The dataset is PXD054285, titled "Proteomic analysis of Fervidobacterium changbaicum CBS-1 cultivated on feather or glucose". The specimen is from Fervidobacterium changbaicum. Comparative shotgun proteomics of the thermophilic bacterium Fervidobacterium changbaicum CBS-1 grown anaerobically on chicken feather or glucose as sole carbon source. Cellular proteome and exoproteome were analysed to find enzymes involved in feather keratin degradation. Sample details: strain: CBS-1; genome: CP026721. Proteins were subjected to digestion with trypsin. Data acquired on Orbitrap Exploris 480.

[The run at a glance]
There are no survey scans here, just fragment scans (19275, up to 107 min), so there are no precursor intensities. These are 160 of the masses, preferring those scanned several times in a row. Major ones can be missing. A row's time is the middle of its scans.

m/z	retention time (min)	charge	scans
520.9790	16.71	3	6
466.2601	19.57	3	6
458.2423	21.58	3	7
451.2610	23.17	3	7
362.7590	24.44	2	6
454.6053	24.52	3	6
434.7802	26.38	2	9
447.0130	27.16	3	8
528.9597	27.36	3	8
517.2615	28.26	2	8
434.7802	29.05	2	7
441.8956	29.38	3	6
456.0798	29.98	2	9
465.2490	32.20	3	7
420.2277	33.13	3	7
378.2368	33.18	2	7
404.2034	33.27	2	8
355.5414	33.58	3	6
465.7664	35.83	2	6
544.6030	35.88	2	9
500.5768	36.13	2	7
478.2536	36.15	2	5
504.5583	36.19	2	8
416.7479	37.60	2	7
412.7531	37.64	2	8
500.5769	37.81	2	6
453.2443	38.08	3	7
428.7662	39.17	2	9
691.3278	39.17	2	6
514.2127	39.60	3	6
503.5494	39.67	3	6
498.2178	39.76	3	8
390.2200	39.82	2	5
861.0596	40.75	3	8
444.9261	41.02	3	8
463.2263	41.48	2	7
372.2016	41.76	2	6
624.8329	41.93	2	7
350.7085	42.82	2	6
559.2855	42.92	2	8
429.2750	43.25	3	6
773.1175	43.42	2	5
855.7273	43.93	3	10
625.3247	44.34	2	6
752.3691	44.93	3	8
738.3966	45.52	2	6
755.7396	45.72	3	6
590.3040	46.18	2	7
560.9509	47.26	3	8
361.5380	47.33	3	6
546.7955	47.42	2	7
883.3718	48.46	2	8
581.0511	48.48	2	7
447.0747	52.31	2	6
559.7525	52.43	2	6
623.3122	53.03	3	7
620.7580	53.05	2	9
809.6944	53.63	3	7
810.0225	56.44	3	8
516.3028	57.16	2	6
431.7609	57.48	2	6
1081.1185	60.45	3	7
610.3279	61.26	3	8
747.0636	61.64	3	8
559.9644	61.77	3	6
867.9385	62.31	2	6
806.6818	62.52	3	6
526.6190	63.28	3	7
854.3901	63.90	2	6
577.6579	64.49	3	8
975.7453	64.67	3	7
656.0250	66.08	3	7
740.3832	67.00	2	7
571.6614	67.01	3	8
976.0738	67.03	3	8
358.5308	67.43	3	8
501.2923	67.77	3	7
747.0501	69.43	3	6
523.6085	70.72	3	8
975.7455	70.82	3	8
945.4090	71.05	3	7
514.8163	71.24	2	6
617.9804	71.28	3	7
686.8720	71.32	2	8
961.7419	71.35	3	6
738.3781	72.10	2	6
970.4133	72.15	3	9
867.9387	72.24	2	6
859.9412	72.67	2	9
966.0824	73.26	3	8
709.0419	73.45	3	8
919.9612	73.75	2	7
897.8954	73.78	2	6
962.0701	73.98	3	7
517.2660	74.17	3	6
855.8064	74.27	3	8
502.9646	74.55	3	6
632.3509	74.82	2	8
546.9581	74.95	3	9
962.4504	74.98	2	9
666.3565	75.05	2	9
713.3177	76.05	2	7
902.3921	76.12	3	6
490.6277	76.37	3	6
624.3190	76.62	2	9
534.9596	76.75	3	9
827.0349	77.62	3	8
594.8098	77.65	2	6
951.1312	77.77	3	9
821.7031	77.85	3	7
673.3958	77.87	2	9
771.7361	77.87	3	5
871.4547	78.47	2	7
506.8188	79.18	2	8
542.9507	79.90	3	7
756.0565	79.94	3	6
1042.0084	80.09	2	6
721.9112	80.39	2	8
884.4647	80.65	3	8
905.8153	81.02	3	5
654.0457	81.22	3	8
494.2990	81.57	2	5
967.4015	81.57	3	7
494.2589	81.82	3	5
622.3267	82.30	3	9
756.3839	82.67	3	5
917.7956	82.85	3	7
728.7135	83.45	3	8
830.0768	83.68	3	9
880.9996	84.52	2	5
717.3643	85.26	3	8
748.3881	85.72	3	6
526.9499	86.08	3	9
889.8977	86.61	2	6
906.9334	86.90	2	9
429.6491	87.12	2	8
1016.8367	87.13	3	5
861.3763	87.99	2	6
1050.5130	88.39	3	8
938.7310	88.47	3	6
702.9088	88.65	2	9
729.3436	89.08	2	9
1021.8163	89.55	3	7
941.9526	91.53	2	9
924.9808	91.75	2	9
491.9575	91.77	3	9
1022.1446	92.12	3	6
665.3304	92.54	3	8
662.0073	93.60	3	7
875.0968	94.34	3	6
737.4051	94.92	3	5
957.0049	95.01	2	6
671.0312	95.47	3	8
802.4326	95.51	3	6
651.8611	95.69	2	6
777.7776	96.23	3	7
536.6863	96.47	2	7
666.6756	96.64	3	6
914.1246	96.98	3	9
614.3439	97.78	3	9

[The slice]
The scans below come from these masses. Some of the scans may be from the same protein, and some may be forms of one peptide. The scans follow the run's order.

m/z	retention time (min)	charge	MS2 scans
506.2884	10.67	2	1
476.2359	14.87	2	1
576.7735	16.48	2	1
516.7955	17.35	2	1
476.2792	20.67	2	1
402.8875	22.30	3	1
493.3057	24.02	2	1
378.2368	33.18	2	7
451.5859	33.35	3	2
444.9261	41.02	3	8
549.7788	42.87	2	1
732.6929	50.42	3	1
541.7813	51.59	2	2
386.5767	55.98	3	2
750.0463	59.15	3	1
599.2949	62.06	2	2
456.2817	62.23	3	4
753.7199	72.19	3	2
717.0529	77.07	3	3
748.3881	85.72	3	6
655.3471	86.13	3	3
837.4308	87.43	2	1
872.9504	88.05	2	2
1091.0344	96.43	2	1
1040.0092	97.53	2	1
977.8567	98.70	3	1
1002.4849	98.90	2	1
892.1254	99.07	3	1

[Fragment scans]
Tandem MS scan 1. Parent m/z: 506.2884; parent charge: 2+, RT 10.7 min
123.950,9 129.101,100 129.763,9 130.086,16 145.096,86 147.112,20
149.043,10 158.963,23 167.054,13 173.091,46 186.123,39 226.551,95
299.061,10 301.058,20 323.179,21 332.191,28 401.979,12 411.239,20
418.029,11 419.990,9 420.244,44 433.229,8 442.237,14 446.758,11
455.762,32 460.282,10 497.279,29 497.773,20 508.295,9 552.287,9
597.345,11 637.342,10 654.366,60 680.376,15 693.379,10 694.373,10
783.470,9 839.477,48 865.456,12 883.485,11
Sequence: TAGKGHKGQK [0.99]
Fragment ions: 129.101 (y1-H2O); 145.096 (a2); 654.366 (y6); 839.477 (y8); 173.091 (b2); 420.244 (y8++); 186.123 (internal-GK); 455.762 (y9++); 497.279 (p-H2O++); 332.191 (y3); 323.179 (internal-KGH); 147.112 (y1); 497.773 (p-NH3++); 130.086 (y1-NH3); 680.376 (b7); 865.456 (b9); 597.345 (y5); 460.282 (y4); 637.342 (y6-NH3); 552.287 (b6); 433.229 (b9++)

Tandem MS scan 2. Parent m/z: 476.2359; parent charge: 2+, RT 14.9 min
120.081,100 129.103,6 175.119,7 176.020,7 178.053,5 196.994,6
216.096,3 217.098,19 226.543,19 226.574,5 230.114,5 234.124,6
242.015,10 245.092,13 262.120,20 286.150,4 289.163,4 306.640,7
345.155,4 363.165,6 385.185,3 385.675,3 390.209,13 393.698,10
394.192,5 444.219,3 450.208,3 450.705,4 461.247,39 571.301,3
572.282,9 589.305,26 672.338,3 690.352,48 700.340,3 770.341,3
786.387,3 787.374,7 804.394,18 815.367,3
Sequence: FNTQATNR [0.99]
Fragment ions: 120.081 (immonium F); 690.352 (y6); 461.247 (y4); 589.305 (y5); 262.120 (b2); 804.394 (y7); 245.092 (b2-NH3); 390.209 (y3); 393.698 (y7-H2O++); 572.282 (y5-NH3); 787.374 (y7-NH3); 175.119 (y1); 234.124 (a2); 363.165 (b3); 230.114 (internal-TQ); 394.192 (y7-NH3++); 289.163 (y2); 286.150 (y5-H2O++); 345.155 (b3-H2O); 786.387 (y7-H2O); 216.096 (internal-NT); 571.301 (y5-H2O); 444.219 (y4-NH3); 672.338 (y6-H2O)

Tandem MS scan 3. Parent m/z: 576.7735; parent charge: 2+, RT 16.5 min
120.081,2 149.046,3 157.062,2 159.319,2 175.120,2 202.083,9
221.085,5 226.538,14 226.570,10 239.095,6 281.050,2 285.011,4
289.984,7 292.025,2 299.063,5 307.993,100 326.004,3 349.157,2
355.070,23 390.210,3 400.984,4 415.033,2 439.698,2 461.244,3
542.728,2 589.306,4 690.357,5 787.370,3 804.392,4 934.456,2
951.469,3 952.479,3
Against scan 2, the neutral mass is about 201.08 Da heavier. Recurring here: scan 2's y1, y3, y4, y5, y6 and y7.
Sequence: SNFNTQATNR [0.99]
Fragment ions: 202.083 (b2); 690.357 (y6); 804.392 (y7); 589.306 (y5); 952.479 (y8 13C); 951.469 (y8); 461.244 (y4); 390.210 (y3); 787.370 (y7-NH3); 120.081 (immonium F); 349.157 (b3); 175.120 (y1)

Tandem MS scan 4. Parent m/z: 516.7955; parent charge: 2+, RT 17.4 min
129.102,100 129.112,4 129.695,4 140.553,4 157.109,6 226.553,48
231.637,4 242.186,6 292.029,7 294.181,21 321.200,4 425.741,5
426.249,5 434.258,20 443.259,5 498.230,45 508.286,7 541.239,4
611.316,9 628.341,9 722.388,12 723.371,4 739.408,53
Sequence: RPEDIKKF [0.98]
Fragment ions: 739.408 (b6); 498.230 (b4); 294.181 (y2); 434.258 (b7++); 722.388 (b6-NH3); 611.316 (b5); 508.286 (p-NH3++); 242.186 (internal-IK); 425.741 (b7-NH3++); 129.112 (a1)

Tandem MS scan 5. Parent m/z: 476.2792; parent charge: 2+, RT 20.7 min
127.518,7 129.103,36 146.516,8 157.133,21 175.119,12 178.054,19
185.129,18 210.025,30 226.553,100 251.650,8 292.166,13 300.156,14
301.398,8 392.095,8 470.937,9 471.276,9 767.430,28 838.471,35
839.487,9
Sequence: IADIYKTK [0.90]
Fragment ions: 129.103 (y1-H2O); 838.471 (y7); 767.430 (y6); 157.133 (a2); 185.129 (b2); 300.156 (b3)

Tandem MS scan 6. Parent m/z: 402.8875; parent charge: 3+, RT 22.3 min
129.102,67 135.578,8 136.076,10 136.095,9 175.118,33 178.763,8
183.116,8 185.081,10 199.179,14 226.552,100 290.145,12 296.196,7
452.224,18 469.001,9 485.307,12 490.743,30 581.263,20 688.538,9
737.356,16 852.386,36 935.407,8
Sequence: IIKDGVENYR [0.99]
Fragment ions: 852.386 (y7); 175.118 (y1); 490.743 (y8++); 581.263 (y4); 452.224 (y3); 737.356 (y6); 199.179 (a2); 136.076 (immonium Y)

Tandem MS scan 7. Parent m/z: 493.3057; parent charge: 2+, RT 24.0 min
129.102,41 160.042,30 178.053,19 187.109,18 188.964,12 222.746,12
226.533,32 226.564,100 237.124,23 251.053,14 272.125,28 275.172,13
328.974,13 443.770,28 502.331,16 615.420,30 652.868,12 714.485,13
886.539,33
Sequence: VGDVIKVAGK [0.99]
Fragment ions: 129.102 (a2); 886.539 (y9); 615.420 (y6); 443.770 (y9++); 272.125 (b3); 187.109 (y2-NH3); 502.331 (y5); 275.172 (y3); 714.485 (y7)

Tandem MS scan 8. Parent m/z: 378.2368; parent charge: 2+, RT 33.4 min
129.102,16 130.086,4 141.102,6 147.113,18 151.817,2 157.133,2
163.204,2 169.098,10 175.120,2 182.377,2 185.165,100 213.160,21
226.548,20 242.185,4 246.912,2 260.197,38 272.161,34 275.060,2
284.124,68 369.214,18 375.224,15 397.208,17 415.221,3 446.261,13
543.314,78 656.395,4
Sequence: VLPADLK [0.95]
Fragment ions: 185.165 (a2); 543.314 (y5); 284.124 (internal-PAD); 260.197 (y2); 272.161 (y5++); 213.160 (b2); 147.113 (y1); 397.208 (internal-LPAD); 129.102 (y1-H2O); 375.224 (y3); 446.261 (y4); 169.098 (internal-PA); 141.102 (internal-PA-CO); 130.086 (y1-NH3); 242.185 (y2-H2O); 656.395 (y6)

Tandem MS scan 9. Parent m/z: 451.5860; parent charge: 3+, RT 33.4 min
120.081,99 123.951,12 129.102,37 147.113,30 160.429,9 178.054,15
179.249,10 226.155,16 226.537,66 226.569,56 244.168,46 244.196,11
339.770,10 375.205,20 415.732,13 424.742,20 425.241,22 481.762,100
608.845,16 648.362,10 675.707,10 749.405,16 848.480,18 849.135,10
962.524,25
Sequence: HGRPSITVNFPK [0.99]
Fragment ions: 481.762 (b9++); 120.081 (immonium F); 244.168 (y2); 129.102 (y1-H2O); 147.113 (y1); 962.524 (b9); 425.241 (b8++ 13C); 424.742 (b8++); 375.205 (b7++); 848.480 (b8); 749.405 (b7); 226.155 (y2-H2O); 415.732 (b8-H2O++); 648.362 (b6)

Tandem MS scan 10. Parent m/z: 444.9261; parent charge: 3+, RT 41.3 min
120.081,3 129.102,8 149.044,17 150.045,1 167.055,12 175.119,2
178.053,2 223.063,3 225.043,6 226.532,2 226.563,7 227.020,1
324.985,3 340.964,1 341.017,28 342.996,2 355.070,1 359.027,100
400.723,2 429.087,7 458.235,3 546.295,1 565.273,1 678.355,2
Sequence: KLLDGKLENFR [0.90]
Fragment ions: 120.081 (immonium F); 678.355 (y5); 175.119 (y1); 565.273 (y4); 546.295 (y9++)

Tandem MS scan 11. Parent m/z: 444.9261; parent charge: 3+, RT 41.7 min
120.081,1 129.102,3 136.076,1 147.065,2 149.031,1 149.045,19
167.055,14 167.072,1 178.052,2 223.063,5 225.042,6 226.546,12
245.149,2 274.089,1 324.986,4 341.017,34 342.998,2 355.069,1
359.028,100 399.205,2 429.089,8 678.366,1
Sequence: KLLDGKLENFR [0.60]
Fragment ions: 120.081 (immonium F); 678.366 (y5)

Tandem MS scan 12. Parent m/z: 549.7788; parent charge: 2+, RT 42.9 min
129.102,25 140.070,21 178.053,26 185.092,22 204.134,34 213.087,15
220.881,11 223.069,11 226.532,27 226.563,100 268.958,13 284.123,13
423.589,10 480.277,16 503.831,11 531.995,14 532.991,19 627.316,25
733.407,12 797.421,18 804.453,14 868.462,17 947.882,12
Sequence: ETAGIM(+15.99)LYGK [0.99]
Fragment ions: 204.134 (y2); 129.102 (y1-H2O); 627.316 (y5); 797.421 (y7); 868.462 (y8); 480.277 (y4); 213.087 (b2-H2O); 284.123 (b3-H2O)

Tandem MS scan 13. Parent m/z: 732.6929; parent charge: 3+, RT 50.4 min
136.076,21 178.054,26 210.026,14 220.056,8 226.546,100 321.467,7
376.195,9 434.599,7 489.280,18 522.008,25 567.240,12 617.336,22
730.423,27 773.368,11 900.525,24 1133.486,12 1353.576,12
Sequence: ATNRNTDGSTDYGILQINSR [0.90]
Fragment ions: 730.423 (y6); 900.525 (y8); 617.336 (y5); 136.076 (immonium Y); 489.280 (y4); 1353.576 (b13); 1133.486 (b11); 567.240 (b11++); 773.368 (b7); 376.195 (y3)

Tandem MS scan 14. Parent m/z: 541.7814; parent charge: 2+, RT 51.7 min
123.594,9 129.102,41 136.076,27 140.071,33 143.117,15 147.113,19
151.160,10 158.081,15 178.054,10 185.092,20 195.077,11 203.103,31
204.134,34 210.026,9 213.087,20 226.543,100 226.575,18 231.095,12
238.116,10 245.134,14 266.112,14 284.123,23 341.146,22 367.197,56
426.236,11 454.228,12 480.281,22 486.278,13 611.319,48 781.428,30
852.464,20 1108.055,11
Against scan 12, the neutral mass is about 15.99 Da lighter. The peaks in common include that scan's y2 and y4. Moved by the same mass: that scan's y5 to 611.319, y7 to 781.428, y8 to 852.464.
Sequence: ETAGIMLYGK [0.99]
Fragment ions: 367.197 (y3); 611.319 (y5); 129.102 (y1-H2O); 204.134 (y2); 203.103 (a2); 781.428 (y7); 136.076 (immonium Y); 284.123 (b3-H2O); 341.146 (b4-H2O); 480.281 (y4); 852.464 (y8); 213.087 (b2-H2O); 147.113 (y1); 245.134 (internal-IM); 454.228 (b5-H2O); 231.095 (b2)

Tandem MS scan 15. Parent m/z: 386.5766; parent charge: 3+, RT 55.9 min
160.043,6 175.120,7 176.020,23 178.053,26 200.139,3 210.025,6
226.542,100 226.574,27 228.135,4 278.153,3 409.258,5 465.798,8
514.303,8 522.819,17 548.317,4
Sequence: LNLLRPIYR [0.99]
Fragment ions: 522.819 (y8++); 514.303 (y8-NH3++); 465.798 (y7++); 175.120 (y1); 409.258 (y6++); 548.317 (y4); 228.135 (b2); 200.139 (a2)

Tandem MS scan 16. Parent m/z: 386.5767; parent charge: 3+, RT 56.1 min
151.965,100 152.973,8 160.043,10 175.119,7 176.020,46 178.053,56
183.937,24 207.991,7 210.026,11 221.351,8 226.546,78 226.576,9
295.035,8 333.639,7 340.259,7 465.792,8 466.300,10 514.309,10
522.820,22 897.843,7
The same precursor as scan 15 and at about the same time. Shared peaks include that scan's y1, y7++ and y8++.
Sequence: LNLLRPIYR [0.90]
Fragment ions: 522.820 (y8++); 514.309 (y8-NH3++); 465.792 (y7++); 175.119 (y1)

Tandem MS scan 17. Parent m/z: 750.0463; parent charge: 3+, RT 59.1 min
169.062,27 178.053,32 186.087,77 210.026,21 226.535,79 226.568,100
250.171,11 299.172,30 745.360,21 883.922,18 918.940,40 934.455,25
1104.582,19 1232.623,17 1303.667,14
Sequence: GQLIAFEGEAQGLGTTQDREK [0.90]
Fragment ions: 186.087 (b2); 918.940 (y17++); 299.172 (b3); 169.062 (b2-NH3); 934.455 (y8); 745.360 (y14++); 1232.623 (y11); 1303.667 (y12)

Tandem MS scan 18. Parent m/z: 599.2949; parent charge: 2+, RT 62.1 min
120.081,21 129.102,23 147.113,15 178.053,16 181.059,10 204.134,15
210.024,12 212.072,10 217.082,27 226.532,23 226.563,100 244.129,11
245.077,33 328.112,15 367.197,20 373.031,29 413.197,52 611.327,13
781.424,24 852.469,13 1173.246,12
Against scan 14, this peptide measures about 115.03 Da heavier. Shared peaks include scan 14's y1, y2, y3, y5, y7 and y8.
Sequence: DETAGIMLYGK [0.99]
Fragment ions: 245.077 (b2); 217.082 (a2); 781.424 (y7); 129.102 (y1-H2O); 367.197 (y3); 147.113 (y1); 328.112 (b3-H2O); 204.134 (y2); 852.469 (y8); 611.327 (y5)

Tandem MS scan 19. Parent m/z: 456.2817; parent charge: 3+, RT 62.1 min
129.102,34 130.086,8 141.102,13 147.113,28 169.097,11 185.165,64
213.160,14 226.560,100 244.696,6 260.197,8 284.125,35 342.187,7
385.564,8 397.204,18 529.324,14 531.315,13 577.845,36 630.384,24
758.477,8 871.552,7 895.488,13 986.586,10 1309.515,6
Against scan 8, the neutral mass is about 611.36 Da heavier. Shared peaks include scan 8's b2, y1 and y2. Moved by the same mass, divided by the ion's charge: that scan's y3 to 986.586 (y9 here), y5++ to 577.845 (y11++ here).
Sequence: VLPADLKVGDVIK [0.99]
Fragment ions: 185.165 (a2); 577.845 (y11++); 284.125 (internal-PAD); 129.102 (y1-H2O); 147.113 (y1); 630.384 (y6); 213.160 (b2); 529.324 (y10++); 141.102 (internal-PA-CO); 531.315 (y5); 169.097 (internal-PA); 986.586 (y9); 130.086 (y1-NH3); 260.197 (y2); 385.564 (y11+++); 758.477 (y7); 871.552 (y8)

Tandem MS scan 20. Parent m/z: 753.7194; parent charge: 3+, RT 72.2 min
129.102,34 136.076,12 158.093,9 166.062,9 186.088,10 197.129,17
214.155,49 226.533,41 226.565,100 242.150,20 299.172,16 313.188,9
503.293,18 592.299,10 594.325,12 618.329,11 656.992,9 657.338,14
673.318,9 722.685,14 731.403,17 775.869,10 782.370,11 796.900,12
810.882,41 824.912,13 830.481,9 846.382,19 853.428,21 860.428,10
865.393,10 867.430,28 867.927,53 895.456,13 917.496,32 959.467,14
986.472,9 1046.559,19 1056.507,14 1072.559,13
Sequence: QIALNAGYDGAIIIHNVM(+15.99)SKD [0.90]
Fragment ions: 214.155 (a2); 242.150 (b2); 846.382 (y7); 299.172 (internal-ALN); 1056.507 (b11-H2O); 657.338 (y12++); 959.467 (y8); 1072.559 (y9); 824.912 (y15++); 594.325 (b6-NH3); 136.076 (immonium Y); 860.428 (y16++); 313.188 (b3); 986.472 (b10-NH3)

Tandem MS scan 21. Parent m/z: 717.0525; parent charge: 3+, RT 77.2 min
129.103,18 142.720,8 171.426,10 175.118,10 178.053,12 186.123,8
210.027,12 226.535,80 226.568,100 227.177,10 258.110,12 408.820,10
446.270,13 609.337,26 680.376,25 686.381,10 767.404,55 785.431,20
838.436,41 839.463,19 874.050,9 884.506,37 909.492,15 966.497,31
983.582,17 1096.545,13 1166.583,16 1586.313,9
Sequence: GKINC(+57.02)IVVVAEGAASAYTVAR [0.99]
Fragment ions: 767.404 (y7); 838.436 (y8); 884.506 (b8); 966.497 (y10); 609.337 (y5); 680.376 (y6); 785.431 (b7); 983.582 (b9); 1166.583 (y12); 909.492 (y9); 446.270 (y4); 258.110 (internal-AEG); 175.118 (y1); 186.123 (b2)

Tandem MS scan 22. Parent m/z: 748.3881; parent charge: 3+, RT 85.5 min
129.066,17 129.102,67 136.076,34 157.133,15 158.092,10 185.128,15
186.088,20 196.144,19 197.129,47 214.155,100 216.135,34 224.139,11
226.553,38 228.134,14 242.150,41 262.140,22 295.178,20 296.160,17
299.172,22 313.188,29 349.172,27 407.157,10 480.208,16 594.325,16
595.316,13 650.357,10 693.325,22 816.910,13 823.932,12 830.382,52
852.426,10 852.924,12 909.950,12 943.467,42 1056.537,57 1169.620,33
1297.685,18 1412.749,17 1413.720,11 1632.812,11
Against scan 20, the neutral mass is about 15.99 Da lighter. Recurring here: scan 20's b2 and b3. Shifted by that mass, divided by the ion's charge: that scan's y7 to 830.382, y8 to 943.467, y15++ to 816.910, y16++ to 852.426.
Sequence: QIALNAGYDGAIIIHNVMSKD [0.99]
Fragment ions: 214.155 (a2); 830.382 (y7); 943.467 (y8); 242.150 (b2); 216.135 (internal-SK); 136.076 (immonium Y); 313.188 (b3); 349.172 (y3); 299.172 (internal-ALN); 262.140 (y2); 693.325 (y6); 295.178 (b3-H2O); 186.088 (internal-NA); 1297.685 (y12); 296.160 (b3-NH3); 129.066 (internal-AG); 480.208 (y4); 594.325 (b6-NH3); 185.128 (internal-IA); 157.133 (internal-IA-CO); 228.134 (internal-LN); 816.910 (y15++); 823.932 (b16-H2O++); 852.924 (y16++ 13C); 224.139 (b2-H2O); 1632.812 (y15); 158.092 (internal-NA-CO); 650.357 (b7-H2O); 852.426 (y16++); 407.157 (internal-AGYD)

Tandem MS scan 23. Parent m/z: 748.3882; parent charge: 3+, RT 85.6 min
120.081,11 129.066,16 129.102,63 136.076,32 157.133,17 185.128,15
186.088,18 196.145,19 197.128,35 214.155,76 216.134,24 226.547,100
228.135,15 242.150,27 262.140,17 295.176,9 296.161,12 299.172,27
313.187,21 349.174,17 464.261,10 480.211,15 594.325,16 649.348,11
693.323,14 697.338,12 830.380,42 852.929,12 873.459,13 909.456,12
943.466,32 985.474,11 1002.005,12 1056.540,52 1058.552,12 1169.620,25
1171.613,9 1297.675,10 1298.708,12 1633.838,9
Same precursor as scan 22 and at about the same time. Recurring here: scan 22's b3, y2, y3, y4, y6, y7, y8 and y12.
Sequence: QIALNAGYDGAIIIHNVMSKD [0.99]
Fragment ions: 214.155 (a2); 1056.540 (y9); 830.380 (y7); 136.076 (immonium Y); 943.466 (y8); 299.172 (internal-ALN); 242.150 (b2); 1169.620 (y10); 216.134 (internal-SK); 313.187 (b3); 186.088 (internal-NA); 262.140 (y2); 157.133 (internal-IA-CO); 349.174 (y3); 594.325 (b6-NH3); 129.066 (internal-AG); 185.128 (internal-IA); 228.135 (internal-LN); 480.211 (y4); 693.323 (y6); 873.459 (b17-H2O++); 296.161 (b3-NH3); 909.456 (y17++); 985.474 (b10-H2O); 649.348 (y12++); 1297.675 (y12); 464.261 (internal-IHNV); 295.176 (b3-H2O)

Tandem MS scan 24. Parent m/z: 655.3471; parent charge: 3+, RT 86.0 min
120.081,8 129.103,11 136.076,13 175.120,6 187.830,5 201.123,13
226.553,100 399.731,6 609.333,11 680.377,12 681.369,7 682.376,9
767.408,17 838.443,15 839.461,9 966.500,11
Against scan 21, this peptide measures about 185.12 Da lighter. Shared peaks include scan 21's y1, y5, y6, y7, y8 and y10.
Sequence: INC(+57.02)IVVVAEGAASAYTVAR [0.90]
Fragment ions: 767.408 (y7); 838.443 (y8); 136.076 (immonium Y); 680.377 (y6); 966.500 (y10); 609.333 (y5); 681.369 (b6-H2O); 175.120 (y1)

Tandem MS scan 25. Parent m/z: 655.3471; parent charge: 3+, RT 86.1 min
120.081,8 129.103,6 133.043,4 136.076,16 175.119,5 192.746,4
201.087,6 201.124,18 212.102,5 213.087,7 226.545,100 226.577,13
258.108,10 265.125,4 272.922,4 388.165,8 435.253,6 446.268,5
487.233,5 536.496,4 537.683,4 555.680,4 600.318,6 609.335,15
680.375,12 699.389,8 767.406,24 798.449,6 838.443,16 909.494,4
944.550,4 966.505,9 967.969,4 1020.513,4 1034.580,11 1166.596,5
The same precursor as scan 24 and at about the same time. The peaks in common include that scan's y1, y5, y6, y7, y8 and y10.
Sequence: INC(+57.02)IVVVAEGAASAYTVAR [0.98]
Fragment ions: 767.406 (y7); 136.076 (immonium Y); 838.443 (y8); 609.335 (y5); 680.375 (y6); 258.108 (internal-AEG); 966.505 (y10); 699.389 (b6); 388.165 (b3); 798.449 (b7); 600.318 (b5); 487.233 (internal-NC(+57.02)IV); 1166.596 (y12); 175.119 (y1); 446.268 (y4); 909.494 (y9); 133.043 (immonium C(cam))

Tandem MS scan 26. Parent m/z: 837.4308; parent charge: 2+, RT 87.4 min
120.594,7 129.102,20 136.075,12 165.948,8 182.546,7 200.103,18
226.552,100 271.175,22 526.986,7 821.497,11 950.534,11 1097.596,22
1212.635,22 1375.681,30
Sequence: AAGVYDFETGIYLVR [0.90]
Fragment ions: 1375.681 (y11); 1097.596 (y9); 1212.635 (y10); 200.103 (b3); 136.075 (immonium Y); 950.534 (y8); 821.497 (y7)

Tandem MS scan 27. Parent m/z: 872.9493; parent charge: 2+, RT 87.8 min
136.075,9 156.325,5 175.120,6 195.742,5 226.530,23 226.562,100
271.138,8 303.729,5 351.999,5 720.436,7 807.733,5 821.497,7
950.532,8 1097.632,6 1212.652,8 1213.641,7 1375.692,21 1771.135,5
Against scan 26, the neutral mass is about 71.04 Da heavier. Recurring here: scan 26's y7, y8 and y11. Moved by the same mass: that scan's b3 to 271.138 (b4 here).
Sequence: AAAGVYDFETGIYLVR [0.90]
Fragment ions: 1375.692 (y11); 136.075 (immonium Y); 271.138 (b4); 950.532 (y8); 821.497 (y7); 720.436 (y6); 175.120 (y1)

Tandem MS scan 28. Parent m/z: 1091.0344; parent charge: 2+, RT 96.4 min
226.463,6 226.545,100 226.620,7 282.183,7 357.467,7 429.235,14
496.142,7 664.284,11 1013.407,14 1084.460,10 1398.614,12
Sequence: ISVEIQISNLASFDGNC(+57.02)WK [0.90]
Fragment ions: 1013.407 (y8); 429.235 (b4); 1398.614 (y12); 664.284 (y5); 1084.460 (y9); 282.183 (b3-H2O)

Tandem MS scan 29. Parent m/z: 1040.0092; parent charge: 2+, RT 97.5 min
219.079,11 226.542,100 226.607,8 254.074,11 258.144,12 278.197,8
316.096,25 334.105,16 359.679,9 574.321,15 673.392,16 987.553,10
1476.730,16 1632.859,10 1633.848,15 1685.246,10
Sequence: DMSIGVDTC(+57.02)LNTVVDAIQK [0.90]
Fragment ions: 316.096 (b3-H2O); 334.105 (b3); 1476.730 (y13); 673.392 (y6); 574.321 (y5); 258.144 (y2-NH3); 219.079 (a2); 987.553 (y9)

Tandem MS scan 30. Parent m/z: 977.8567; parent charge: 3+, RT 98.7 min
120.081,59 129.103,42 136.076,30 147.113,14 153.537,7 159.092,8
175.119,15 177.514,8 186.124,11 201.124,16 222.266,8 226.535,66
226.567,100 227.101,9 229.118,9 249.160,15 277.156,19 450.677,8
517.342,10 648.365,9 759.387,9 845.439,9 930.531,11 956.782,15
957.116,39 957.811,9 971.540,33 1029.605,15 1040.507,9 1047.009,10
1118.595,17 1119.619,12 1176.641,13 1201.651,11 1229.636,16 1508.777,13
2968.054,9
Sequence: IYSLKPDIVFTFGGFQFPEVEKLEK [0.90]
Fragment ions: 120.081 (immonium F); 129.103 (y1-H2O); 971.540 (y8); 136.076 (immonium Y); 277.156 (b2); 1118.595 (y9); 1229.636 (y10-NH3); 1029.605 (b9); 249.160 (a2); 147.113 (y1); 930.531 (b8); 517.342 (y4)

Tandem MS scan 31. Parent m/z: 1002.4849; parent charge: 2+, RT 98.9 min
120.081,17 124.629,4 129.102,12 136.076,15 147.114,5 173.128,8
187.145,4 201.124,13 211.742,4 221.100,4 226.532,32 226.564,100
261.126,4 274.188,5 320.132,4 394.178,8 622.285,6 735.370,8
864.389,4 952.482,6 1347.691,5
Sequence: SLFSDYSNELIIDIC(+57.02)SK [0.90]
Fragment ions: 120.081 (immonium F); 136.076 (immonium Y); 201.124 (b2); 129.102 (y1-H2O); 394.178 (y3); 735.370 (y6); 173.128 (a2); 622.285 (y5); 147.114 (y1)

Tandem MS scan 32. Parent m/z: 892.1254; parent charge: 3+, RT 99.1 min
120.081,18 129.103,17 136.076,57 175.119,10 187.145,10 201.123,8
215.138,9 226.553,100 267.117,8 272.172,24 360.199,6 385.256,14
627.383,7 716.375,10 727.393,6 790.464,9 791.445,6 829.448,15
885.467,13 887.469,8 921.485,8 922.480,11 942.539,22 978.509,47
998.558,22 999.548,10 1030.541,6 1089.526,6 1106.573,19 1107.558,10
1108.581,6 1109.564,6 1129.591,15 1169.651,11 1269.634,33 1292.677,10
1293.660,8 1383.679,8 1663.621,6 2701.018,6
Sequence: VGDKVEVTGIMYLYQGMYEILPR [0.99]
Fragment ions: 136.076 (immonium Y); 978.509 (y8); 1269.634 (y10); 272.172 (y2); 998.558 (b10); 1106.573 (y9); 129.103 (a2); 1129.591 (b11); 385.256 (y3); 885.467 (b9); 175.119 (y1); 921.485 (y7); 201.123 (internal-VT); 627.383 (y5); 727.393 (b7); 1089.526 (y9-NH3)

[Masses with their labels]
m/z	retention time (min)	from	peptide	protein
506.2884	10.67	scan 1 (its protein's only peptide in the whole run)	TAGKGHKGQK	rplO (rests on one peptide)
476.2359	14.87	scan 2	FNTQATNR	LYZ of Gallus gallus, a contaminant
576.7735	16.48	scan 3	SNFNTQATNR	LYZ of Gallus gallus, a contaminant
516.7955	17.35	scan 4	RPEDIKKF	Nucleotide-binding protein (A0ABX5QSW8)
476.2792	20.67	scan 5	IADIYKTK	Nucleotide-binding protein (A0ABX5QSW8)
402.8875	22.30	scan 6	IIKDGVENYR	-
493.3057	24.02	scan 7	VGDVIKVAGK	Nucleotide-binding protein (A0ABX5QSW8)
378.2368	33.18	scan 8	VLPADLK	Nucleotide-binding protein (A0ABX5QSW8)
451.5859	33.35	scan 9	HGRPSITVNFPK	-
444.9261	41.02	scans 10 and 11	KLLDGKLENFR	-
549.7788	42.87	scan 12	ETAGIM(+15.99)LYGK	Nucleotide-binding protein (A0ABX5QSW8)
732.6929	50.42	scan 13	ATNRNTDGSTDYGILQINSR	LYZ of Gallus gallus, a contaminant
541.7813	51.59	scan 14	ETAGIMLYGK	Nucleotide-binding protein (A0ABX5QSW8)
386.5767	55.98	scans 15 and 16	LNLLRPIYR	-
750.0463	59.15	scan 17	GQLIAFEGEAQGLGTTQDREK	Band 7 domain-containing protein (A0ABX5QQV8)
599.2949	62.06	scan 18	DETAGIMLYGK	Nucleotide-binding protein (A0ABX5QSW8)
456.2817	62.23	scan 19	VLPADLKVGDVIK	Nucleotide-binding protein (A0ABX5QSW8)
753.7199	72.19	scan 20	QIALNAGYDGAIIIHNVM(+15.99)SKD	-
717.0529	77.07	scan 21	GKINC(+57.02)IVVVAEGAASAYTVAR	pfkA
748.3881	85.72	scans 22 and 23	QIALNAGYDGAIIIHNVMSKD	-
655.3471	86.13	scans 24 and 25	INC(+57.02)IVVVAEGAASAYTVAR	pfkA
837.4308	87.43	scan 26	AAGVYDFETGIYLVR	fabD
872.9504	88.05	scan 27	AAAGVYDFETGIYLVR	fabD
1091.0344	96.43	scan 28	ISVEIQISNLASFDGNC(+57.02)WK	-
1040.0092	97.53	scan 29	DMSIGVDTC(+57.02)LNTVVDAIQK	pfkA
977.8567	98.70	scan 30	IYSLKPDIVFTFGGFQFPEVEKLEK	-
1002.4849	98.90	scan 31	SLFSDYSNELIIDIC(+57.02)SK	-
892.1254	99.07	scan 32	VGDKVEVTGIMYLYQGMYEILPR	Nucleotide-binding protein (A0ABX5QSW8)

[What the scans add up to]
- Scans 2, 3 and 13: 3 peptides of Lysozyme C (LYZ, P00698, Gallus gallus), a common contaminant. These scans cover residues 54-79 of its 147 residues.
- Scans 4, 5, 7, 8, 12, 14, 18, 19 and 32: 8 peptides of Nucleotide-binding protein (CBS1_07560, A0ABX5QSW8). These scans cover residues 24-31, 58-85 and 166-196 of its 196 residues.
- Scans 21, 24, 25 and 29: 3 peptides of ATP-dependent 6-phosphofructokinase (pfkA, A0ABX5QTH5). These scans cover residues 135-153 and 213-233 of its 319 residues.
- Scans 26 and 27: 2 peptides of Malonyl CoA-acyl carrier protein transacylase (fabD, A0ABX5QQ54). These scans cover residues 96-111 of its 304 residues.